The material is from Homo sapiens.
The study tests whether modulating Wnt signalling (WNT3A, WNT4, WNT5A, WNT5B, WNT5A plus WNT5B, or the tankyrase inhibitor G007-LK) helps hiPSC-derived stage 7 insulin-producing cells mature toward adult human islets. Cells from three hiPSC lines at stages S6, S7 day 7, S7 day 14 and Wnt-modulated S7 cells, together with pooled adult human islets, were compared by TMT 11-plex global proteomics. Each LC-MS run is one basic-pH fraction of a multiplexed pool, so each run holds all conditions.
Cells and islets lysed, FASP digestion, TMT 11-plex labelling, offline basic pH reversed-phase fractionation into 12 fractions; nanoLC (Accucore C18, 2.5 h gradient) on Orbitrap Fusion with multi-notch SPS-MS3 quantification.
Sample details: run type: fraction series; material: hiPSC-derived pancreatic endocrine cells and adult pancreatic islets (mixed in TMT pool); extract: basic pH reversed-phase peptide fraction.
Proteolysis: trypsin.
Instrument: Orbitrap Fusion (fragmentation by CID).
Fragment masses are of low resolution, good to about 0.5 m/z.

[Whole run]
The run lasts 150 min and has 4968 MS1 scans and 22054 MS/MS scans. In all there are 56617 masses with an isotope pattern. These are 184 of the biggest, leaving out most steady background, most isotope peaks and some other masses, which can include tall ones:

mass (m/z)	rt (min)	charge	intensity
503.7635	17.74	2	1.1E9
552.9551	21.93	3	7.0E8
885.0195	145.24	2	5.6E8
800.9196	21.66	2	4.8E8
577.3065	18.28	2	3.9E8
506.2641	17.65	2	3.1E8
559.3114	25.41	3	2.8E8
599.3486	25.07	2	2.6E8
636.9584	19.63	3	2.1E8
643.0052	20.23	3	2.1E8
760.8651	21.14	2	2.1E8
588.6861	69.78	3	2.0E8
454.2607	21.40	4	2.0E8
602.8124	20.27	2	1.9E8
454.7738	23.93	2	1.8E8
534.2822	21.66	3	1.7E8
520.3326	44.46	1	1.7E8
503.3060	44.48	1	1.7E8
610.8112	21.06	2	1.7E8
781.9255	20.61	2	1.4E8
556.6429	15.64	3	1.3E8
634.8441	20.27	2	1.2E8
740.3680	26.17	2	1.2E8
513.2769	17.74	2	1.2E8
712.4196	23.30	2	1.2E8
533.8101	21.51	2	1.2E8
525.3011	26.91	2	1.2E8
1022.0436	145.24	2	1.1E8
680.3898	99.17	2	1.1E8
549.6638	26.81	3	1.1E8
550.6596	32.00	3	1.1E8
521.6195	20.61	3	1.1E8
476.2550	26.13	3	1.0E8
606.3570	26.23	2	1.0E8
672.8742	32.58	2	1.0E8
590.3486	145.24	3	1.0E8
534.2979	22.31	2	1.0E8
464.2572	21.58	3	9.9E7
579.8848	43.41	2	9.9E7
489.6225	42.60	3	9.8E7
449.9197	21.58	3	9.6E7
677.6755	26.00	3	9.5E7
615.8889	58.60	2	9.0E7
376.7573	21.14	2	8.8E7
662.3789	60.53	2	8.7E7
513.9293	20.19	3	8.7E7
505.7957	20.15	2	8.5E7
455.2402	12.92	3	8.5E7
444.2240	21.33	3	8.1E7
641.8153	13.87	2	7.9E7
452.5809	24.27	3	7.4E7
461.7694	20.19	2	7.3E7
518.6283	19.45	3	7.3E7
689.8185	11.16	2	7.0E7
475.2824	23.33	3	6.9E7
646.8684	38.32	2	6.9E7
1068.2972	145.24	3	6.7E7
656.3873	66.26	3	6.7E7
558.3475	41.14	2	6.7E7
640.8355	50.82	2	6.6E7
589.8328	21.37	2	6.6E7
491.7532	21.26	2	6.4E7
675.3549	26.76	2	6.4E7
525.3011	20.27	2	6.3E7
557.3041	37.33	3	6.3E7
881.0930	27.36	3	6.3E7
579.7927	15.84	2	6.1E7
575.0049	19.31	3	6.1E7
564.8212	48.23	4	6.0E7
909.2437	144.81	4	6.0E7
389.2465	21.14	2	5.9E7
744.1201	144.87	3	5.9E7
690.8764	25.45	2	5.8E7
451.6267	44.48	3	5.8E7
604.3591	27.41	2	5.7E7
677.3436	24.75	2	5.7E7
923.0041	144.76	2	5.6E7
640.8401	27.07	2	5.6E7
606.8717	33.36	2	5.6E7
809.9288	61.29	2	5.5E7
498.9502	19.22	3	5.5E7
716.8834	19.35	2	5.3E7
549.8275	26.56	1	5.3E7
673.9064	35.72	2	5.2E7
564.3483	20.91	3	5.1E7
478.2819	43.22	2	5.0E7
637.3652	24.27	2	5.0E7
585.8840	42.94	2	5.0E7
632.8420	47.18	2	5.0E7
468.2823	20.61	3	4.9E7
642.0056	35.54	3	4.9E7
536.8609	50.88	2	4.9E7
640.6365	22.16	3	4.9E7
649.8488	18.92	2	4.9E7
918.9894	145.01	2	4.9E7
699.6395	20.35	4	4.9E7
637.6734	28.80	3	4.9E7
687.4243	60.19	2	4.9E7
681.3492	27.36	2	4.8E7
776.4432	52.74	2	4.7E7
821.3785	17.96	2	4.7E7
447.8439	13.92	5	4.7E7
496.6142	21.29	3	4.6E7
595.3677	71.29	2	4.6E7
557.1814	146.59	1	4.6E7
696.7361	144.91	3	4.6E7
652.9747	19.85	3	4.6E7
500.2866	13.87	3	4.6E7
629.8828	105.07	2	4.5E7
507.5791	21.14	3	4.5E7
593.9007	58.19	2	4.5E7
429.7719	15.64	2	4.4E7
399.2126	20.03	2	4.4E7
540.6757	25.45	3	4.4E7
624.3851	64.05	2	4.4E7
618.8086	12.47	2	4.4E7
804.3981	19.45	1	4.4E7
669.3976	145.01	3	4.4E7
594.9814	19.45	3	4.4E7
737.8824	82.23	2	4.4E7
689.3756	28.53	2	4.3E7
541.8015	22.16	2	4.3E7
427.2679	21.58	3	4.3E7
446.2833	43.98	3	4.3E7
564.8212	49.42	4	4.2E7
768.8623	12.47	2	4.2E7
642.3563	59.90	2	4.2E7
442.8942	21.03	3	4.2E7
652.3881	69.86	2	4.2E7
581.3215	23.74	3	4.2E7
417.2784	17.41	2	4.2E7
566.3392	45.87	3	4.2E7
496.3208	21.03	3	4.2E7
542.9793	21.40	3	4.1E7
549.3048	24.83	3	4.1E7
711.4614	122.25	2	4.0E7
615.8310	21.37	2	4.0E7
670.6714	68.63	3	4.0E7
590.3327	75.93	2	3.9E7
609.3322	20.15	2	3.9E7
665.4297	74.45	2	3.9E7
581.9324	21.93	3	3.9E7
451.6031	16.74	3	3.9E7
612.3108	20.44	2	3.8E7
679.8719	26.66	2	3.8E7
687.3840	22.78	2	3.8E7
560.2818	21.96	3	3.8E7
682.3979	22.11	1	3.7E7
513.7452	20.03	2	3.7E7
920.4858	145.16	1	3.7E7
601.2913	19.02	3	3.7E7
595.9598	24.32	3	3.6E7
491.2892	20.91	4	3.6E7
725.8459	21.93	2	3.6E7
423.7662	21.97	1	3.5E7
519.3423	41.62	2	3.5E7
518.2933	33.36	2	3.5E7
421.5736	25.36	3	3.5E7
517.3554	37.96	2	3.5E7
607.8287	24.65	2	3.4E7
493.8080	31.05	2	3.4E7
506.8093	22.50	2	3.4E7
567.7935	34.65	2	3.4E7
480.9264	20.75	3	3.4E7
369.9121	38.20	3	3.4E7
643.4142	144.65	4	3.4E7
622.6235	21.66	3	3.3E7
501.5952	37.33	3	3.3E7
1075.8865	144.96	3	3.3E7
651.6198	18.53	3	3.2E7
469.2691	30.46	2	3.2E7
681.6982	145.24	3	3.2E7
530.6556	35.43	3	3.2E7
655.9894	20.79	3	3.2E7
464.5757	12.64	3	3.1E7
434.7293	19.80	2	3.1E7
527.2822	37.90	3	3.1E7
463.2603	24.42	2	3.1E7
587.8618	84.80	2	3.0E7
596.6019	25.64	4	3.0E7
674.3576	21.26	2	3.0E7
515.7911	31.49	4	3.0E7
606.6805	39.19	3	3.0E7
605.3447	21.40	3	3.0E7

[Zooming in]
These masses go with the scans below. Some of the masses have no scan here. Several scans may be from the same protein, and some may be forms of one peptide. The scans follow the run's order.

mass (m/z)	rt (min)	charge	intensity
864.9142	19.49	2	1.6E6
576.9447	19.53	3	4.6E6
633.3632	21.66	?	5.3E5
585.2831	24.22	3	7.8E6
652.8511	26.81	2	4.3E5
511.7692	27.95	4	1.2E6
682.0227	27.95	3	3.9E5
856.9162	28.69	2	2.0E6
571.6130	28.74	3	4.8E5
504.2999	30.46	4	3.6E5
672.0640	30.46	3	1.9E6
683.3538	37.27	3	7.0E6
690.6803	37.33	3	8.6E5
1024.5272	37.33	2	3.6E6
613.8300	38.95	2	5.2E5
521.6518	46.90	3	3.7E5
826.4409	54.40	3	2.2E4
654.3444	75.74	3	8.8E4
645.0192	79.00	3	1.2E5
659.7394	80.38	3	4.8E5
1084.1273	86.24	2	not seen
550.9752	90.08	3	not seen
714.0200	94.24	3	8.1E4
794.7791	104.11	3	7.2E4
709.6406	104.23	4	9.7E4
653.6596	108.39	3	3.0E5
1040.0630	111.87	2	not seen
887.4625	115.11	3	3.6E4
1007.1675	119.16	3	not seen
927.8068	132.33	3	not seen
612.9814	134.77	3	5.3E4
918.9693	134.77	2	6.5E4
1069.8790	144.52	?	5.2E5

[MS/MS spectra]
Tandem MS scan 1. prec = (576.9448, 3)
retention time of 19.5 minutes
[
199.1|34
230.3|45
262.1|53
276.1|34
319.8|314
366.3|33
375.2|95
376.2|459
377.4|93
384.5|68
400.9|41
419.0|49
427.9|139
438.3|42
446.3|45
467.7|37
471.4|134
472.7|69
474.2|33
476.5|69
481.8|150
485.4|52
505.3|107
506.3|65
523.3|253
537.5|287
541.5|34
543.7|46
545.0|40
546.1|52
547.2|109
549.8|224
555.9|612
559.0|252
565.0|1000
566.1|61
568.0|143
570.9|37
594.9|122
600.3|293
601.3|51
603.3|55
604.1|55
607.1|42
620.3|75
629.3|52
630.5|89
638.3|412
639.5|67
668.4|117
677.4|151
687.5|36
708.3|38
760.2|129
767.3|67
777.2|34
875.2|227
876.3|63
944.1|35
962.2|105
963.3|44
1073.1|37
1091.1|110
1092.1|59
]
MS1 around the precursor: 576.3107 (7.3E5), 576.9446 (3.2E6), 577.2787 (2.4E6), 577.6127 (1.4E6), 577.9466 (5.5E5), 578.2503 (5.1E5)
Candidate sequences:
* [+229.1629]-QIEC[+57.0215]DSEDM[+15.9949]K[+229.1629], firm, 99%
Source protein: THO complex subunit 1 (THOC1, Q96FV9)
Explained peaks: 565.0 [y7++] | 376.2 [y1] | 638.3 [y3] | 319.8 [y3++] | 600.3 [b3] | 537.5 [b7-H2O++] | 523.3 [y2] | 875.2 [b5] | 677.4 [b9++ or y9-H2O++] | 481.8 [b6++] | 427.9 [y5++] | 471.4 [b2] | 760.2 [b4] | 594.9 [b8-H2O++] | 668.4 [b9-H2O++] | 505.3 [y2-H2O] | 962.2 [b6] | 377.4 [y1 isotope] | 620.3 [y3-H2O] | 639.5 [y3 isotope] | 767.3 [y4] | 876.3 [b5 isotope] | 485.4 [y6++] | 601.3 [b3 isotope] | 963.3 [b6 isotope] | 438.3 [b5++]

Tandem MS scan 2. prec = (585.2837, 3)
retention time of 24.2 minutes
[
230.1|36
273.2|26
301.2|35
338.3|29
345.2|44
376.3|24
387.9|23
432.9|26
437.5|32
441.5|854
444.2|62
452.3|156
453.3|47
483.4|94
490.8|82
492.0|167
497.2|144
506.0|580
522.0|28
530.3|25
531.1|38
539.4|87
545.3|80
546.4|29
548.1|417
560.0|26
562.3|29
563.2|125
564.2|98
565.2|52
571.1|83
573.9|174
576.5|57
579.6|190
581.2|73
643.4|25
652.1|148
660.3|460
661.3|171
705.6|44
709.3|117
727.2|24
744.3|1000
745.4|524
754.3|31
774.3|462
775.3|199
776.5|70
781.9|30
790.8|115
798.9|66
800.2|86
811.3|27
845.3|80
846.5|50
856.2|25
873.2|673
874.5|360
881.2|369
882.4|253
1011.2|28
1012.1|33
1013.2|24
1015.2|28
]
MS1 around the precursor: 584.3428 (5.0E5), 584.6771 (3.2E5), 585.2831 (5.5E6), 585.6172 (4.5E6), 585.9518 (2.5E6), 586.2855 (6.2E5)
Candidate sequences:
* [+229.1629]-DVTN[+0.9840]NVHYENYR, good, 95%
Source protein: Septin-7 (SEPTIN7, Q16181)
Explained peaks: 744.3 [y5] | 441.5 [y6++] | 873.2 [b6] | 506.0 [b7++] | 745.4 [y5 isotope] | 774.3 [b5] | 660.3 [b4] | 548.1 [y8++] | 881.2 [y6] | 775.3 [b5 isotope] | 579.6 [prec-H2O+++] | 661.3 [b4 isotope] | 452.3 [y3] | 652.1 [b9++] | 497.2 [b7-NH3++ or b7-H2O++] | 563.2 [y4-H2O] | 709.3 [b10++] | 790.8 [b11++] | 490.8 [y7++] | 545.3 [b3] | 581.2 [y4] | 444.2 [b2] | 453.3 [y3 isotope] | 345.2 [b1] | 546.4 [b3 isotope] | 338.3 [y2] | 727.2 [y5-NH3]

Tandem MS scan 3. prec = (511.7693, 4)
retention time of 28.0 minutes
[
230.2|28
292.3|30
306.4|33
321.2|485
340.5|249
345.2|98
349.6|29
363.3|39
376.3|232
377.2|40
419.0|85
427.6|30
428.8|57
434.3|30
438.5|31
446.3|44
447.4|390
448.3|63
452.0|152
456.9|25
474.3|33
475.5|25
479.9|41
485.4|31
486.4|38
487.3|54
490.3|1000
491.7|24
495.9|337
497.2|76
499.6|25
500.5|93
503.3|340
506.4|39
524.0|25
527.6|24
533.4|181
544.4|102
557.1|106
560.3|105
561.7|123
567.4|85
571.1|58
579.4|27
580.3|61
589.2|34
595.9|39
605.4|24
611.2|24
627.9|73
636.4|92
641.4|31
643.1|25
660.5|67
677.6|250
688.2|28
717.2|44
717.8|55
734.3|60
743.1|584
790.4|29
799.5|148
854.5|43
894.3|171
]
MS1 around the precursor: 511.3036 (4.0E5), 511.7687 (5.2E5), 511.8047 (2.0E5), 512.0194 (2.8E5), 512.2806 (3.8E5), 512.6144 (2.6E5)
Candidate sequences:
* [+229.1629]-DEHNEERDVMLAK[+229.1629], firm, 99%
Source protein: DNA replication licensing factor MCM5 (MCM5, P33992)
Explained peaks: 743.1 [b10++] | 447.4 [y2] | 495.9 [b10+++] | 677.6 [b9++] | 376.3 [y1] | 533.4 [b11+++] | 452.0 [b9+++] | 799.5 [b11++] | 557.1 [b12+++] | 560.3 [y3] | 345.2 [b1] | 567.4 [y12+++] | 419.0 [b8+++ or b5-H2O++] | 627.9 [b8++] | 660.5 [y9++] | 448.3 [y2 isotope] | 446.3 [a2] | 854.5 [b5] | 377.2 [y1 isotope] | 595.9 [y8++] | 474.3 [b2] | 611.2 [b3]

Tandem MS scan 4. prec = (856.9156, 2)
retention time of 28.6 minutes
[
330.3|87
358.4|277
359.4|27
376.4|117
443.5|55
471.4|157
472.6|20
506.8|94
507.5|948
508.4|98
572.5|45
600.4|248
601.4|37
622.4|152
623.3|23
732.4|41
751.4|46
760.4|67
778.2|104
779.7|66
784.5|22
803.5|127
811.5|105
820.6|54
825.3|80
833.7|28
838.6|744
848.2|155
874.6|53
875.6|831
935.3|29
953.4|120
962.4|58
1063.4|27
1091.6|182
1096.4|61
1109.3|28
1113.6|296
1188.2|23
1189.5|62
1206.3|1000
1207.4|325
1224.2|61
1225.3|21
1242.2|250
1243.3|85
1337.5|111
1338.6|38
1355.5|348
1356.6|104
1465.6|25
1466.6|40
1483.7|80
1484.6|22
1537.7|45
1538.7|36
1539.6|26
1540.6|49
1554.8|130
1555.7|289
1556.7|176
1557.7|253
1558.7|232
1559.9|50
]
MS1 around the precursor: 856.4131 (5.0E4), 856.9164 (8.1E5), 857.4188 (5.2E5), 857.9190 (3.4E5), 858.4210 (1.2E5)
Compared with scan 1, the neutral mass is about 16.00 Da lighter. Shared peaks include scan 1's b2, b3, b4, b5, b6 and y1. Moved by the same mass: that scan's y2 to 507.5, y3 to 622.4, y4 to 751.4.
Candidate sequences:
* [+229.1629]-QIEC[+57.0215]DSEDMK[+229.1629], firm, 99%
Source protein: THO complex subunit 1 (THOC1, Q96FV9)
Explained peaks: 507.5 [y2] | 875.6 [b5] | 838.6 [y5] | 1355.5 [y9] | 1113.6 [y7] | 358.4 [b1] | 600.4 [b3] | 1091.6 [b7] | 471.4 [b2] | 848.2 [prec-H2O++] | 622.4 [y3] | 953.4 [y6] | 376.4 [y1] | 1337.5 [b9] | 1356.6 [y9 isotope] | 508.4 [y2 isotope] | 330.3 [a1] | 760.4 [b4] | 1189.5 [b8-NH3] | 1096.4 [y7-NH3] | 962.4 [b6] | 443.5 [a2] | 820.6 [y5-H2O] | 751.4 [y4] | 572.5 [a3] | 732.4 [a4] | 601.4 [b3 isotope] | 623.3 [y3 isotope] | 472.6 [b2 isotope]

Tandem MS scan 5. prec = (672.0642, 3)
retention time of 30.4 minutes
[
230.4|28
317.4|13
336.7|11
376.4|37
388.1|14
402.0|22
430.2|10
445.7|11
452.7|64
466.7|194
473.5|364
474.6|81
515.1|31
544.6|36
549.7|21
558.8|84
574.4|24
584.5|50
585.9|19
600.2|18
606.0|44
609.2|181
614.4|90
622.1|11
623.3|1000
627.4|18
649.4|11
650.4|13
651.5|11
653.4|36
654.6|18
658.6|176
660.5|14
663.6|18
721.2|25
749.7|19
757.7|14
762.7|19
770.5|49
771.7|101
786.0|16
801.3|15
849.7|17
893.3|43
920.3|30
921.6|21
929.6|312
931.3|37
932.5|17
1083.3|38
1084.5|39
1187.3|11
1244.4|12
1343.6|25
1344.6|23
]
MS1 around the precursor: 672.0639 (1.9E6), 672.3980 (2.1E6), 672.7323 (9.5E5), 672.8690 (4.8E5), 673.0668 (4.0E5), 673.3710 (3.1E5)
Candidate sequences:
* [+229.1629]-SQK[+229.1629]EPSEVPTPK[+229.1629], firm, 99%
Source protein: High mobility group protein HMG-I/HMG-Y (HMGA1, P17096)
Explained peaks: 623.3 [b7++] | 473.5 [y2] | 466.7 [b4++] | 771.7 [b10++] | 558.8 [b6++] | 474.6 [y2 isotope] | 770.5 [y5] | 376.4 [y1] | 653.4 [y4-H2O] | 515.1 [b5++] | 721.2 [b9++] | 1343.6 [b8] | 574.4 [y3] | 1344.6 [b8 isotope] | 402.0 [b3++] | 654.6 [y4-H2O isotope]

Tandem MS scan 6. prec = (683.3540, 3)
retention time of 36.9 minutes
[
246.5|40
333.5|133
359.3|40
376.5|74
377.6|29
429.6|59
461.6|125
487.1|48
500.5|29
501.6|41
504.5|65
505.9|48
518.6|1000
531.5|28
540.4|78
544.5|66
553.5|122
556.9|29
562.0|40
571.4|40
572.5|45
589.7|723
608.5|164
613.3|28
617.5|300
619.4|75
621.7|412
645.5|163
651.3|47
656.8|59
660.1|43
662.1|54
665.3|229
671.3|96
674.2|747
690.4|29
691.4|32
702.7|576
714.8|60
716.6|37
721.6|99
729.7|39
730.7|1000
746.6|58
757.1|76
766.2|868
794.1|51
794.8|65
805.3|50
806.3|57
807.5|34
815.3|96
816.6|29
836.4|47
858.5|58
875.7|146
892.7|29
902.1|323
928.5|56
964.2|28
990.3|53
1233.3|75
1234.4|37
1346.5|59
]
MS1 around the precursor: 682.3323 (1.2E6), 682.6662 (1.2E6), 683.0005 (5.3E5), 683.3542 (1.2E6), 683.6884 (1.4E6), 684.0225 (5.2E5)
Candidate sequences:
* [+229.1629]-TSVQTEDDQLIAGQSAR, firm, 99%
Source protein: Catenin alpha-1 (CTNNA1, P35221) (or a close relative)
Explained peaks: 518.6 [y5] | 730.7 [b11++] | 766.2 [b12++] | 674.2 [b10++] | 589.7 [y6] | 702.7 [y7] | 902.1 [b15++] | 617.5 [b9++] | 665.3 [b10-H2O++] | 608.5 [b9-H2O++] | 645.5 [b4] | 875.7 [b6] | 333.5 [y3] | 461.6 [y4] | 553.5 [b8++] | 721.6 [b11-H2O++] | 794.8 [b13++] | 746.6 [b5] | 572.5 [y6-NH3] | 246.5 [y2] | 729.7 [b5-NH3]

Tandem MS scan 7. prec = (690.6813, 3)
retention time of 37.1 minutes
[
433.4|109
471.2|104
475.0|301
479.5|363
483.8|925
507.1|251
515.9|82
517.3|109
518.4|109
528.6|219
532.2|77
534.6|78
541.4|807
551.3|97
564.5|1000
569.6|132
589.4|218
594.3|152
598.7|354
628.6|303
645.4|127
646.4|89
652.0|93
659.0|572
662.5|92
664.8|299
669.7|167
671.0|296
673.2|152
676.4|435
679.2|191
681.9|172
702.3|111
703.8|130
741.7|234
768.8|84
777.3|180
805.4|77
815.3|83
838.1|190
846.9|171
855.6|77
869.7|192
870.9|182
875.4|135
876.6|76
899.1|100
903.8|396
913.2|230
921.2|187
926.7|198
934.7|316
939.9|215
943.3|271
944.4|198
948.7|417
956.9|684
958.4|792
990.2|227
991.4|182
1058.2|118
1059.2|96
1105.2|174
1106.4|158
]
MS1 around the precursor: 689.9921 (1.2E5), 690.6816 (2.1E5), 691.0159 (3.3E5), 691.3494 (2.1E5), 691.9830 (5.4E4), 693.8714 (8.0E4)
Candidate sequences:
* [+229.1629]-TSVQTEDDQLIAGQSAR plus a sodium ion in place of a proton (+21.982 Da), site not determined, tentative, 40%
* something unlisted, tentative, 60%
Source protein: Catenin alpha-1 (CTNNA1, P35221) (or a close relative), if the peptide is right
Explained peaks: 564.5 [b8++] | 948.7 [b16++] | 598.7 [y11++] | 628.6 [b9++] | 741.7 [b11++] | 913.2 [b15++] | 589.4 [y6 or y11-H2O++] | 869.7 [b14++] | 777.3 [y14++ or b12++] | 875.4 [b6] | 645.4 [b4] | 702.3 [y7] | 518.4 [y5] | 517.3 [b3] | 815.3 [y8] | 805.4 [b13++] | 876.6 [b6 isotope]

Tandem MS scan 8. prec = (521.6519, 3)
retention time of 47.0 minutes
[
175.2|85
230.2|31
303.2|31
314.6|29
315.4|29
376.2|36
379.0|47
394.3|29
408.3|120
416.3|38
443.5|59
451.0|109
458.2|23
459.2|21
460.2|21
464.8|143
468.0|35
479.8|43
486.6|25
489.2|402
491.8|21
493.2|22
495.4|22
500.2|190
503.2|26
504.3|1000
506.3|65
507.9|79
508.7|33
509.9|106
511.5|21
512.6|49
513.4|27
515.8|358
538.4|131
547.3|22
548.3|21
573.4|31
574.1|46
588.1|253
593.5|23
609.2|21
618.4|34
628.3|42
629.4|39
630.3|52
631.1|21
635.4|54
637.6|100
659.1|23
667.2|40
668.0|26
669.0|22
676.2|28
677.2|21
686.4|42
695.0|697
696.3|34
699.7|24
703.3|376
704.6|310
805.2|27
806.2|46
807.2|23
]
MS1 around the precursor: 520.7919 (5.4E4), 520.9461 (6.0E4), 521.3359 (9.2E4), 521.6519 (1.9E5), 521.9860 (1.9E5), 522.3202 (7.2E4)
Candidate sequences:
* [+229.1629]-K[+229.1629]NNLFVVDR, firm, 99%
Source protein: AT-rich interactive domain-containing protein 1B (ARID1B, Q8NFD5)
Explained peaks: 695.0 [b8++] | 489.2 [y8++] | 515.8 [prec-H2O+++] | 588.1 [b6++] | 464.8 [b4++] | 538.4 [b5++] | 408.3 [b3++] | 637.6 [b7++] | 175.2 [y1] | 635.4 [y5]

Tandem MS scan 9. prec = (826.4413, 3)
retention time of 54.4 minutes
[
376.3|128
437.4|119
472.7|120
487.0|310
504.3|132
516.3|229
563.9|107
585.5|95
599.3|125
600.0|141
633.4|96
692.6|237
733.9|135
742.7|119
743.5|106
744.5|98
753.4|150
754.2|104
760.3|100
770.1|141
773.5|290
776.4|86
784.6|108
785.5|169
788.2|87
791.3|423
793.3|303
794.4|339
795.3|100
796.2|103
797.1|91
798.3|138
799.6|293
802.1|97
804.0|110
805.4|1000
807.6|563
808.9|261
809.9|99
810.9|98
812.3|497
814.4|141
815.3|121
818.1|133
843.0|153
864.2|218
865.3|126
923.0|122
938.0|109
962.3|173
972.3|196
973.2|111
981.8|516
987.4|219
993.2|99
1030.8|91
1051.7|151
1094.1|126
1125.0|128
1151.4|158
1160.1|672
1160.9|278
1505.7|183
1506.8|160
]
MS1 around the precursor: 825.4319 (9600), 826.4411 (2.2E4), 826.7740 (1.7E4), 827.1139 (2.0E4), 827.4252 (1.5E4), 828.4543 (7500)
Candidate sequences:
* [+229.1629]-GNDK[+229.1629]VPGAWTEAC[+57.0215]EQK[+229.1629], firm, 99%
Source protein: Cytosolic 10-formyltetrahydrofolate dehydrogenase (ALDH1L1, O75891)
Explained peaks: 807.6 [b11++] | 981.8 [y13++] | 487.0 [b5++] | 793.3 [y4] | 692.6 [b9++] | 516.3 [b3] | 987.4 [b14++] | 1505.7 [y11] | 1506.8 [y11 isotope] | 843.0 [b12++] | 1051.7 [b15++] | 753.4 [y11++] | 733.9 [b10-H2O++] | 504.3 [y2] | 376.3 [y1] | 599.3 [b8++] | 923.0 [b13++] | 742.7 [b10++] | 437.4 [b4++] | 563.9 [b7++] | 633.4 [y3] | 776.4 [y4-NH3]

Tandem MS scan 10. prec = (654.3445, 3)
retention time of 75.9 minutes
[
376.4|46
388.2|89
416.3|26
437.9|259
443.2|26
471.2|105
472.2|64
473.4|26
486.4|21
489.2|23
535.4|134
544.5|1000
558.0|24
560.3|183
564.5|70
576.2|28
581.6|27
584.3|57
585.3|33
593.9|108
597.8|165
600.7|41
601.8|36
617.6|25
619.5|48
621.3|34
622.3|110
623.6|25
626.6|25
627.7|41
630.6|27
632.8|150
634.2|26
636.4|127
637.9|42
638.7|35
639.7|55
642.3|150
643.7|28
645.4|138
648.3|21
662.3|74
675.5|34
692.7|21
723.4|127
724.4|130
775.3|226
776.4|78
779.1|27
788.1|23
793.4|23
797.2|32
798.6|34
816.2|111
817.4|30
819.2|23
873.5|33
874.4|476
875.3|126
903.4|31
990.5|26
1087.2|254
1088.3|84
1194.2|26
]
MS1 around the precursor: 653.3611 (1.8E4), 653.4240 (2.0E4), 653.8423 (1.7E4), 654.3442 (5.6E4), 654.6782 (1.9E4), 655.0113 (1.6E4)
Candidate sequences:
* [+229.1629]-STPFIVPSSPTEQEGR, firm, 99%
Source protein: TP53-binding protein 1 (TP53BP1, Q12888)
Explained peaks: 544.5 [y10++] | 874.4 [b6] | 1087.2 [y10] | 775.3 [b5] | 875.3 [b6 isotope] | 816.2 [y7] | 622.3 [b10++] | 593.9 [y11++] | 471.2 [y4-H2O] | 388.2 [b5++] | 1088.3 [y10 isotope] | 776.4 [b5 isotope] | 662.3 [b4] | 903.4 [y8] | 817.4 [y7 isotope] | 489.2 [y4]

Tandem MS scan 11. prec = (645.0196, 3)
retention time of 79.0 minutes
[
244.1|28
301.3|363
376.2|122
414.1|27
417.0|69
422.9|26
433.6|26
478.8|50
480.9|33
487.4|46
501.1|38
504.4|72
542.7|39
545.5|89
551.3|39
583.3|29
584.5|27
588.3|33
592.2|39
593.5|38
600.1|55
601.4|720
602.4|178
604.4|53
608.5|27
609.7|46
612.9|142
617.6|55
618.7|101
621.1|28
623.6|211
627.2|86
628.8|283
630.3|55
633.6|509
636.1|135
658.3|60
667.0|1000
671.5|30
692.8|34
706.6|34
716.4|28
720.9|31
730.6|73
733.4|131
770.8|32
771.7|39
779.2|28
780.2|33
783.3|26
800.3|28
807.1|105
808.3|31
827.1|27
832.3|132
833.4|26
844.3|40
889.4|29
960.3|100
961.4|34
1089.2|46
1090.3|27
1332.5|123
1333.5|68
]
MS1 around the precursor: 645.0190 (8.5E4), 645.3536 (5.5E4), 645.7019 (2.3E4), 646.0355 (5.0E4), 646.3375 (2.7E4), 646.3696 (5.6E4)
Candidate sequences:
* [+229.1629]-NLFEVQENEPQK[+229.1629], firm, 99%
Source protein: Voltage-dependent calcium channel subunit alpha-2/delta-2 (CACNA2D2, Q9NY47)
Explained peaks: 667.0 [b9++] | 601.4 [y3] | 301.3 [y3++] | 832.3 [b5] | 733.4 [b4] | 1332.5 [b9] | 376.2 [y1] | 960.3 [b6] | 545.5 [b7++] | 504.4 [y2] | 1333.5 [b9 isotope] | 604.4 [b3] | 844.3 [y5] | 551.3 [y7++] | 961.4 [b6 isotope] | 480.9 [b6++] | 716.4 [b4-NH3] | 422.9 [y5++] | 833.4 [b5 isotope]

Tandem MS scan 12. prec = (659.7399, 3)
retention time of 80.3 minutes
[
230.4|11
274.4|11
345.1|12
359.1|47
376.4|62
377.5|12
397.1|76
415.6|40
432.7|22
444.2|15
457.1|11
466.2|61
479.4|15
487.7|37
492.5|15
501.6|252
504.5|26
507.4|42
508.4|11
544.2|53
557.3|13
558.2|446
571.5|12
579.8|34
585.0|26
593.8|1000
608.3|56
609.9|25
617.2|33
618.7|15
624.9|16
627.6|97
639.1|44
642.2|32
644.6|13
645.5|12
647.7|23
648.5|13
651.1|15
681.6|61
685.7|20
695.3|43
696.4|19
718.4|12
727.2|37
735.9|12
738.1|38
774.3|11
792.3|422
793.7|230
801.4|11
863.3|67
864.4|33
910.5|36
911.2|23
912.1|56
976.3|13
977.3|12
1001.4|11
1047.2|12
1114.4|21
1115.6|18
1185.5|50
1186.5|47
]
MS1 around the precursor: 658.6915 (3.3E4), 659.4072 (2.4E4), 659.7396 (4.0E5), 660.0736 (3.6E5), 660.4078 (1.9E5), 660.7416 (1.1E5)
Candidate sequences:
* [+229.1629]-K[+229.1629]EM[+15.9949]ISLLSPQK[+229.1629], speculative, 35%
* something unlisted, fair, 65%
Source protein: Afadin- and alpha-actinin-binding protein (SSX2IP, Q9Y2D8), if the peptide is right
Explained peaks: 558.2 [y8++] | 792.3 [b10-H2O++] | 501.6 [y7++] | 376.4 [y1] | 504.5 [y2] | 377.5 [y1 isotope]

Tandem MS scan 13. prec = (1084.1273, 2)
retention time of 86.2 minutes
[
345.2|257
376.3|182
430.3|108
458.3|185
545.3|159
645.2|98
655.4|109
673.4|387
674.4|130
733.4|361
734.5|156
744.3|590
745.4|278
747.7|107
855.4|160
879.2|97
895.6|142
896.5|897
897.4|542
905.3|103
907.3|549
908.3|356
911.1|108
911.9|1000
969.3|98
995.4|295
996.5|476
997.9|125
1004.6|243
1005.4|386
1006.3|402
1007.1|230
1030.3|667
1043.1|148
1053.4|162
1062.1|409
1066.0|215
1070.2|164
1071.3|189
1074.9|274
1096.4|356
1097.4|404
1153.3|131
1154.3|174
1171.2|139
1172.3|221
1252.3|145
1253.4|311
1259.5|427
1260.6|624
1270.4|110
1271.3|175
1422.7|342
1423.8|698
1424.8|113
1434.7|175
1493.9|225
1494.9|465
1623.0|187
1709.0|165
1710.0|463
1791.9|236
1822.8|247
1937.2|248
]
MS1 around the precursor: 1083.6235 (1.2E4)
Candidate sequences:
* [+229.1629]-DISQAYYTVYK[+229.1629]K[+229.1629] at M+1, good, 90%
* [+229.1629]-DISQ[+0.9840]AYYTVYK[+229.1629]K[+229.1629], speculative, 10%
Deamidation and a 13C precursor both add about 1 Da.
Source protein: Annexin A3 (ANXA3, P12429)
Explained peaks for the leading candidate: 911.9 [y11++] | 896.5 [y3] | 744.3 [b5] | 907.3 [b6] | 897.4 [y3 isotope] | 1259.5 [y6] | 673.4 [b4] | 733.4 [y2] | 1096.4 [y5] | 908.3 [b6 isotope] | 1422.7 [y7] | 995.4 [y4] | 745.4 [b5 isotope] | 345.2 [b1] | 1493.9 [y8] | 458.3 [b2] | 376.3 [y1] | 1154.3 [b8-NH3] | 1709.0 [y10] | 1070.2 [b7] | 1053.4 [b7-NH3] | 545.3 [b3] | 734.5 [y2 isotope] | 1171.2 [b8] | 1153.3 [b8-H2O] | 674.4 [b4 isotope] | 1270.4 [b9] | 655.4 [b4-H2O] | 430.3 [a2] | 747.7 [y8++] | 645.2 [a4]

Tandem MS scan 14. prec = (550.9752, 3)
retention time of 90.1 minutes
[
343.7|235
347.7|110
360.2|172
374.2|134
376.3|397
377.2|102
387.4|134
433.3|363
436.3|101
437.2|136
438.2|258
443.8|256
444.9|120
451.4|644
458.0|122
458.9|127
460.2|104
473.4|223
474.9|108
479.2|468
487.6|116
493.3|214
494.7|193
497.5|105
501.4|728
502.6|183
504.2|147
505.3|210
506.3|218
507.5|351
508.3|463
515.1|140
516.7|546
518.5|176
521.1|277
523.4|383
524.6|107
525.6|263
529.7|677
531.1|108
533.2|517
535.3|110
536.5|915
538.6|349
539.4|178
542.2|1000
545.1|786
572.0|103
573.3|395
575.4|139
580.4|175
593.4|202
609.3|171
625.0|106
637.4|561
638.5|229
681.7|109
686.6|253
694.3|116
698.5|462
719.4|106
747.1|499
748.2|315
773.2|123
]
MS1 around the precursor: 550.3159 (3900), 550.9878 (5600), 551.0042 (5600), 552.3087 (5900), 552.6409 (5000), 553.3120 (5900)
Candidate sequences:
* [+229.1629]-DDISILATGC[+57.0215]K[+229.1629], firm, 98%
Source protein: TP53-binding protein 1 (TP53BP1, Q12888)
Explained peaks: 536.5 [y2] | 545.1 [prec-H2O+++] | 529.7 [b8++] | 479.2 [b7++] | 376.3 [y1] | 573.3 [b3] | 443.8 [b6++] | 593.4 [y3] | 387.4 [b5++] | 694.3 [y4] | 460.2 [b2] | 377.2 [y1 isotope]

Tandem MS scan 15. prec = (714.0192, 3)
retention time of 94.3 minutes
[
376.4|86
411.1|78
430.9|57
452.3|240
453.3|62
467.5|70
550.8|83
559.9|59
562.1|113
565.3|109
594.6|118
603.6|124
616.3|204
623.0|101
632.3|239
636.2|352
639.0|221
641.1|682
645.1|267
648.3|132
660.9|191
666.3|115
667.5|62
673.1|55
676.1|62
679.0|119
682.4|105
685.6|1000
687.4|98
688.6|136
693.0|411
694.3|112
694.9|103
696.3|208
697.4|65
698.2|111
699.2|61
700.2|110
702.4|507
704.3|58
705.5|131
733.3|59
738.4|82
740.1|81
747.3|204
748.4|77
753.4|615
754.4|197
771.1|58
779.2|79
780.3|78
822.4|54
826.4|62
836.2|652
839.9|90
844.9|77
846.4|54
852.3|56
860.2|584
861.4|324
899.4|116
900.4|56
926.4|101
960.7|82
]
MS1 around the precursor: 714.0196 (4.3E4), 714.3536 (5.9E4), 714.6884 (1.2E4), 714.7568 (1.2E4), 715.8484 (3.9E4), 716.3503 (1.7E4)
Candidate sequences:
* [+229.1629]-EC[+57.0215]EVLPDDTVSTLYNR, firm, 99%
Source protein: Cytosolic 10-formyltetrahydrofolate dehydrogenase (ALDH1L1, O75891)
Explained peaks: 685.6 [b10-H2O++] | 641.1 [y11++] | 836.2 [b13-H2O++] | 753.4 [y6] | 645.1 [b9++] | 452.3 [y3] | 747.3 [b4 or y13++] | 754.4 [y6 isotope] | 648.3 [b3] | 594.6 [b8++] | 666.3 [y5] | 565.3 [y4] | 926.4 [b14++] | 844.9 [b13++] | 453.3 [y3 isotope] | 667.5 [y5 isotope]

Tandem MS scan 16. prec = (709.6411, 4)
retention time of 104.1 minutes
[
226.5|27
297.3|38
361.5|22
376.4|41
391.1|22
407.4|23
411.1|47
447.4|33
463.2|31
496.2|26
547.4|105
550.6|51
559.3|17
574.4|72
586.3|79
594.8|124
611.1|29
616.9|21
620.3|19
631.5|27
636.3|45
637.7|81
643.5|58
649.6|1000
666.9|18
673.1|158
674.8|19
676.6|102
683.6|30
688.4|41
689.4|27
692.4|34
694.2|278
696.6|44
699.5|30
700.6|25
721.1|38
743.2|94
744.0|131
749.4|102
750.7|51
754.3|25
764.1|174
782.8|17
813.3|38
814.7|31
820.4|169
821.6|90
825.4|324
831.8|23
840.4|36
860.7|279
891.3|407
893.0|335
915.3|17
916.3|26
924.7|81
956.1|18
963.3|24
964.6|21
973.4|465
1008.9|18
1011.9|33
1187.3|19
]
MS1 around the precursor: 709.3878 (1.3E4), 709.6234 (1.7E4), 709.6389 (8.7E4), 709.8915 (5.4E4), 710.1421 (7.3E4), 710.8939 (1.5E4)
Candidate sequences:
* [+229.1629]-YGWLAAPQAYVSEK[+229.1629]HEGNK[+229.1629], firm, 99%
Source protein: 1,4-alpha-glucan-branching enzyme (GBE1, Q04446)
Explained peaks: 973.4 [y13++] | 891.3 [b6] | 825.4 [y10++] | 860.7 [y11++] | 694.2 [y8++] | 764.1 [b16+++] | 820.4 [b5] | 673.1 [y14+++] | 594.8 [b9++] | 547.4 [y3] | 749.4 [b4] | 743.2 [y9++] | 924.7 [y12++] | 636.3 [b3] | 376.4 [y1] | 1011.9 [b14++] | 407.4 [y5++]

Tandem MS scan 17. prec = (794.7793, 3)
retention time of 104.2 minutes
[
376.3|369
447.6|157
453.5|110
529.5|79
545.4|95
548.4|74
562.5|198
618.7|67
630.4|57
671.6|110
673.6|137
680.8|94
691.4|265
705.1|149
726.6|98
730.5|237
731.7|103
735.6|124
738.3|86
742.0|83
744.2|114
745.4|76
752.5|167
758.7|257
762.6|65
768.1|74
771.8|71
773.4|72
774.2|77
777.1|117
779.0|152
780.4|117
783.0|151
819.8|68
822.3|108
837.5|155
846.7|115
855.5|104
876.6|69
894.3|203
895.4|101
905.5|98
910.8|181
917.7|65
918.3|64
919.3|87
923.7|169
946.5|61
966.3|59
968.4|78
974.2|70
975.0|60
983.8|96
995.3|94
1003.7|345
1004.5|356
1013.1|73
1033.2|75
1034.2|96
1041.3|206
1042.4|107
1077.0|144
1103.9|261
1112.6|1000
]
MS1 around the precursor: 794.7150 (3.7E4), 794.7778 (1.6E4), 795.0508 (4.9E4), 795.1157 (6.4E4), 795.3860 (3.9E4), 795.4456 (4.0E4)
Candidate sequences:
* [+229.1629]-SVEQATENFLEK[+229.1629]GDK[+229.1629], firm, 99%
Source protein: Catenin alpha-1 (CTNNA1, P35221)
Explained peaks: 376.3 [y1] | 1004.5 [b14++] | 730.5 [b11-H2O++] | 705.1 [y8++] | 744.2 [b5] | 453.5 [y4++] | 855.5 [y11++] | 905.5 [y4] | 545.4 [b3] | 548.4 [y3] | 819.8 [y10++] | 918.3 [b12++]

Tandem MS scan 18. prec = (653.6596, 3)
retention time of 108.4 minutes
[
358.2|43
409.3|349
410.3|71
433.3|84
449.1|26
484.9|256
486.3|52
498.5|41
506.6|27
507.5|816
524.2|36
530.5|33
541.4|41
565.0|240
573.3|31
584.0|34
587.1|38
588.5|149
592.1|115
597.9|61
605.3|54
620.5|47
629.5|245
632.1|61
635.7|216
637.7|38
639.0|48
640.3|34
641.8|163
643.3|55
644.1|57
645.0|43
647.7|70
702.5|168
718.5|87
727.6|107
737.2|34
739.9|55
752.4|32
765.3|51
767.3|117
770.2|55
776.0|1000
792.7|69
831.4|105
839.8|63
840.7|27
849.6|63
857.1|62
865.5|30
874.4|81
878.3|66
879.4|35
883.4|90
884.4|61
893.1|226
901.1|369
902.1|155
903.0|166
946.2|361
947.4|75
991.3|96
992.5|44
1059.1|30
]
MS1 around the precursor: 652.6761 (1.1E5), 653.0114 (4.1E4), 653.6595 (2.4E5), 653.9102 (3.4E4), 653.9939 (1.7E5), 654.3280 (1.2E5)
Candidate sequences:
* [+229.1629]-QQSEEDLLLQDFSR plus a sodium ion in place of a proton (+21.982 Da), site not determined, good, 90%
Source protein: Translocon-associated protein subunit gamma (SSR3, Q9UNL2)
Explained peaks: 776.0 [b11++] | 409.3 [y3] | 484.9 [b6++] | 629.5 [y10++] | 565.0 [y9++] | 893.1 [b13++] | 702.5 [b4] | 831.4 [b5] | 718.5 [b10++] | 410.3 [y3 isotope] | 486.3 [b2] | 765.3 [y6] | 358.2 [b1] | 524.2 [y4] | 573.3 [b3]

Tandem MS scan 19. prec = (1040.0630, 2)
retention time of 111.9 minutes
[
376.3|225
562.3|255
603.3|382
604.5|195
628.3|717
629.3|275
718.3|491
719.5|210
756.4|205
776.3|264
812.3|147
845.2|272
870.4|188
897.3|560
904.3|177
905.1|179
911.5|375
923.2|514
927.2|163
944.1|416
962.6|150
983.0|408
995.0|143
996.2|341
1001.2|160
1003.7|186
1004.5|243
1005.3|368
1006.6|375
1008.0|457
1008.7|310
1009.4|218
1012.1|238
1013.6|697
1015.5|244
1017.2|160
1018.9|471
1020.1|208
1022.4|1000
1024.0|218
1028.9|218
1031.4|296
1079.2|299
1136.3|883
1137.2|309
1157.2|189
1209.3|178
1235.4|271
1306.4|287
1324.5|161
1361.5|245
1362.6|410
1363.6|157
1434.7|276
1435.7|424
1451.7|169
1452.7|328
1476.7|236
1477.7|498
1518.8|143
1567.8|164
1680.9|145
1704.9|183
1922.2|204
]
Candidate sequences:
* [+229.1629]-GLLDQNGFTADDINK[+229.1629], firm, 99%
Source protein: Heat shock 70 kDa protein 14 (HSPA14, Q0VDF9)
Explained peaks: 628.3 [b4] | 897.3 [y14++] | 718.3 [y4] | 603.3 [y3] | 1005.3 [y7] | 1434.7 [y11-NH3] | 629.3 [b4 isotope] | 1361.5 [b11] | 1476.7 [b12] | 376.3 [y1] | 719.5 [y4 isotope] | 756.4 [b5] | 870.4 [b6] | 1209.3 [y9] | 904.3 [y6] | 1451.7 [y11] | 927.2 [b7]

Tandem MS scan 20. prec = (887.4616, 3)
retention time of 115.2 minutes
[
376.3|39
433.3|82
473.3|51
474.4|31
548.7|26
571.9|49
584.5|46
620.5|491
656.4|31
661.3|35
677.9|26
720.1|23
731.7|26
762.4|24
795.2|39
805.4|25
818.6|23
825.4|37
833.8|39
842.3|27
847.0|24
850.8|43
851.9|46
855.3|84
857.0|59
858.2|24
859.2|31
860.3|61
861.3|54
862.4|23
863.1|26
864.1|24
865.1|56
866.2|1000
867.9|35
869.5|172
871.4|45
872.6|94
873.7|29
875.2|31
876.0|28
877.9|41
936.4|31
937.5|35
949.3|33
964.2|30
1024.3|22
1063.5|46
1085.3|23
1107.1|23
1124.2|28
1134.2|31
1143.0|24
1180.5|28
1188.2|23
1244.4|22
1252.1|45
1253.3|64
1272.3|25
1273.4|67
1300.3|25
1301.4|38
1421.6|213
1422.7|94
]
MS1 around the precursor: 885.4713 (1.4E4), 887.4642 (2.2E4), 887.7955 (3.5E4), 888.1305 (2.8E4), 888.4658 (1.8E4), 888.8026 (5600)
Candidate sequences:
* [+229.1629]-ALIERPSQN[+0.9840]NIGIQTMEC[+57.0215]SLR, speculative, 35%
* something unlisted, fair, 65%
Source protein: TP53-binding protein 1 (TP53BP1, Q12888), if the peptide is right
Explained peaks: 620.5 [b9++] | 1421.6 [y12] | 1422.7 [y12 isotope] | 1063.5 [b17++] | 795.2 [y6] | 656.4 [b4] | 1124.2 [y19++] | 762.4 [b12++]

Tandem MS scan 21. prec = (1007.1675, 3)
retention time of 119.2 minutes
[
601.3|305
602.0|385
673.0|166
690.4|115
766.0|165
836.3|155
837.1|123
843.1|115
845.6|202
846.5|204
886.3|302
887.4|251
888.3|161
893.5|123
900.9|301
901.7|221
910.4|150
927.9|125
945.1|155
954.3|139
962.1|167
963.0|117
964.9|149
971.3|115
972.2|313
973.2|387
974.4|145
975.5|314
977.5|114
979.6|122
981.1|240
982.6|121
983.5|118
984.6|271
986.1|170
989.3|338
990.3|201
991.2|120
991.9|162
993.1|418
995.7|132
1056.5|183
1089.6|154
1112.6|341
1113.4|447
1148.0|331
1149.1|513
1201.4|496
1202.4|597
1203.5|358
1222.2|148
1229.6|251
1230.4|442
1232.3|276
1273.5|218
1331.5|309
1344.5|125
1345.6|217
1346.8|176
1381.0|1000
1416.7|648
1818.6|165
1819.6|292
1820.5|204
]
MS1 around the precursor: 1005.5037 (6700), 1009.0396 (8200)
Candidate sequences:
* [+229.1629]-IDEDGENTQIEDTEPMSPVLNSK[+229.1629], good, 90%
Source protein: TP53-binding protein 1 (TP53BP1, Q12888)
Explained peaks: 1201.4 [y9] | 973.2 [y7] | 601.3 [y9++] | 886.3 [y6] | 900.9 [b14-H2O++] | 845.6 [b13++] | 1818.6 [b14] | 836.3 [b13-H2O++] | 1222.2 [b20++] | 974.4 [y7 isotope] | 1344.5 [b10] | 690.4 [y4]

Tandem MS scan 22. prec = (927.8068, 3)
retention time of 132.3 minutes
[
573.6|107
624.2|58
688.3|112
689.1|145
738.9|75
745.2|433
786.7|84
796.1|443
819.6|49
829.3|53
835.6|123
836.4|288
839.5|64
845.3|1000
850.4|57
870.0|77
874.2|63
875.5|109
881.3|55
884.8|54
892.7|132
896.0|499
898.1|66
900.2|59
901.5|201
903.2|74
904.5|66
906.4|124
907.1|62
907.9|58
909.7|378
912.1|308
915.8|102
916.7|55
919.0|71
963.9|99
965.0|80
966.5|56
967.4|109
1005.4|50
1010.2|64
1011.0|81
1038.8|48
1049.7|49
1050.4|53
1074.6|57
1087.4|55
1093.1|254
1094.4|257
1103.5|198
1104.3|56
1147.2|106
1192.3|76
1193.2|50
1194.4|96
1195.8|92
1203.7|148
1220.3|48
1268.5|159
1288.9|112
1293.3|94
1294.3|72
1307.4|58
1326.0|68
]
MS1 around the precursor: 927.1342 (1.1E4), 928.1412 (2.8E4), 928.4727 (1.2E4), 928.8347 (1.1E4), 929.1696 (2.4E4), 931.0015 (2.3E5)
Candidate sequences: unassigned

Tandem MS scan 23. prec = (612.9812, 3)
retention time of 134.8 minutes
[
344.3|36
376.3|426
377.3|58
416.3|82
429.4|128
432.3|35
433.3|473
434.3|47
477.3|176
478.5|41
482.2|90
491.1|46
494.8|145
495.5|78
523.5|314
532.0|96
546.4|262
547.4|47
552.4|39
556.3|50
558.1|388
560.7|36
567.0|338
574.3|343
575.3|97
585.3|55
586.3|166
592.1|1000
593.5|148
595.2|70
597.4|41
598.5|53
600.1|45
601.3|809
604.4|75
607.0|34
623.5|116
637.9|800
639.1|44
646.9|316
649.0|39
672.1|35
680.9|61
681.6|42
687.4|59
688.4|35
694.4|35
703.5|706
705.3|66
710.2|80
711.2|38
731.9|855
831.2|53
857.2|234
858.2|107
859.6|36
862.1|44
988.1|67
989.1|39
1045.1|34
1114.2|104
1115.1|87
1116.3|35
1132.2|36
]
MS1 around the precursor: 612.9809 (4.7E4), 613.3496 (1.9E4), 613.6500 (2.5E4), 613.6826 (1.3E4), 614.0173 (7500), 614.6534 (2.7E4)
Candidate sequences:
* [+229.1629]-DM[+15.9949]FAFMGSLDTK[+229.1629], firm, 98%
Source protein: BRISC and BRCA1-A complex member 1 (BABAM1, Q9NWV8)
Explained peaks: 592.1 [y3] | 376.3 [y1] | 567.0 [b8++] | 523.5 [b7++] | 857.2 [b5] | 477.3 [y2] | 494.8 [b6++] | 623.5 [b9++] | 858.2 [b5 isotope] | 482.2 [y7-NH3++ or y7-H2O++] | 416.3 [y6-H2O++] | 710.2 [b4] | 705.3 [y4] | 680.9 [b10++] | 687.4 [y4-H2O] | 377.3 [y1 isotope] | 478.5 [y2 isotope] | 711.2 [b4 isotope]

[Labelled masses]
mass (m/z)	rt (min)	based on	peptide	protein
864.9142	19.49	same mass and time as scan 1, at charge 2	[+229.1629]-QIEC[+57.0215]DSEDM[+15.9949]K[+229.1629]	THOC1
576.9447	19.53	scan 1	[+229.1629]-QIEC[+57.0215]DSEDM[+15.9949]K[+229.1629]	THOC1
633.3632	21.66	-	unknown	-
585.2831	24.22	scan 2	[+229.1629]-DVTN[+0.9840]NVHYENYR	SEPTIN7
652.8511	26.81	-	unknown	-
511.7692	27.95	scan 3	[+229.1629]-DEHNEERDVMLAK[+229.1629]	MCM5
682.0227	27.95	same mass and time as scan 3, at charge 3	[+229.1629]-DEHNEERDVMLAK[+229.1629]	MCM5
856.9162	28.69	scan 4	[+229.1629]-QIEC[+57.0215]DSEDMK[+229.1629]	THOC1
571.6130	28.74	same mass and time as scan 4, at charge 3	[+229.1629]-QIEC[+57.0215]DSEDMK[+229.1629]	THOC1
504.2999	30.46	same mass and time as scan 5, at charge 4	[+229.1629]-SQK[+229.1629]EPSEVPTPK[+229.1629]	HMGA1
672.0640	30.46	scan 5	[+229.1629]-SQK[+229.1629]EPSEVPTPK[+229.1629]	HMGA1
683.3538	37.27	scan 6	[+229.1629]-TSVQTEDDQLIAGQSAR	CTNNA1 (or a close relative)
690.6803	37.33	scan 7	[+229.1629]-TSVQTEDDQLIAGQSAR plus a sodium ion in place of a proton (+21.982 Da), site not determined (only a guess)	CTNNA1 (or a close relative), if the peptide is right
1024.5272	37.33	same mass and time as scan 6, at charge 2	[+229.1629]-TSVQTEDDQLIAGQSAR	CTNNA1 (or a close relative)
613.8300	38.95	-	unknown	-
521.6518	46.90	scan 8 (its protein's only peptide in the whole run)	[+229.1629]-K[+229.1629]NNLFVVDR	ARID1B (rests on one peptide)
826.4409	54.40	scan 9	[+229.1629]-GNDK[+229.1629]VPGAWTEAC[+57.0215]EQK[+229.1629]	ALDH1L1
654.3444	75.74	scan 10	[+229.1629]-STPFIVPSSPTEQEGR	TP53BP1
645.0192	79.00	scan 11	[+229.1629]-NLFEVQENEPQK[+229.1629]	CACNA2D2
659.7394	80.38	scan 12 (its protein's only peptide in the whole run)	[+229.1629]-K[+229.1629]EM[+15.9949]ISLLSPQK[+229.1629] (only a guess)	SSX2IP, if the peptide is right (rests on one peptide)
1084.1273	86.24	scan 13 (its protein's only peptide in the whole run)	[+229.1629]-DISQAYYTVYK[+229.1629]K[+229.1629] at M+1	ANXA3 (rests on one peptide)
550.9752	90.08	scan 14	[+229.1629]-DDISILATGC[+57.0215]K[+229.1629]	TP53BP1
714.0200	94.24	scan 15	[+229.1629]-EC[+57.0215]EVLPDDTVSTLYNR	ALDH1L1
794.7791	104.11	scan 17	[+229.1629]-SVEQATENFLEK[+229.1629]GDK[+229.1629]	CTNNA1
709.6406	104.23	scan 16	[+229.1629]-YGWLAAPQAYVSEK[+229.1629]HEGNK[+229.1629]	GBE1
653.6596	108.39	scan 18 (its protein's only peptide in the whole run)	[+229.1629]-QQSEEDLLLQDFSR with a sodium ion in place of a proton (+21.982 Da); the site is not settled	SSR3 (rests on one peptide)
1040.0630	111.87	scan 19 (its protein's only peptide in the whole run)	[+229.1629]-GLLDQNGFTADDINK[+229.1629]	HSPA14 (rests on one peptide)
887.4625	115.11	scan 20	[+229.1629]-ALIERPSQN[+0.9840]NIGIQTMEC[+57.0215]SLR (only a guess)	TP53BP1, if the peptide is right
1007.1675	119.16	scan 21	[+229.1629]-IDEDGENTQIEDTEPMSPVLNSK[+229.1629]	TP53BP1
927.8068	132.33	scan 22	unknown	-
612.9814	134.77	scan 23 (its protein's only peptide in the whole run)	[+229.1629]-DM[+15.9949]FAFMGSLDTK[+229.1629]	BABAM1 (rests on one peptide)
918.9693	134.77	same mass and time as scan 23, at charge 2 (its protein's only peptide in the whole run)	[+229.1629]-DM[+15.9949]FAFMGSLDTK[+229.1629]	BABAM1 (rests on one peptide)
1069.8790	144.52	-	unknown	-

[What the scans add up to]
- Scans 6 and 17: 2 peptides of Catenin alpha-1 (CTNNA1, P35221). These scans cover residues 64-78 and 654-670 of its 906 residues. 1 of the peptides could also come from a close relative. Scan 7 may belong here too.
- Scans 9 and 15: 2 peptides of Cytosolic 10-formyltetrahydrofolate dehydrogenase (ALDH1L1, O75891). These scans cover residues 151-166 and 226-241 of its 902 residues.
- Scans 10, 14 and 21: 3 peptides of TP53-binding protein 1 (TP53BP1, Q12888). These scans cover residues 372-387, 536-558 and 595-605 of its 1972 residues. Scan 20 may belong here too.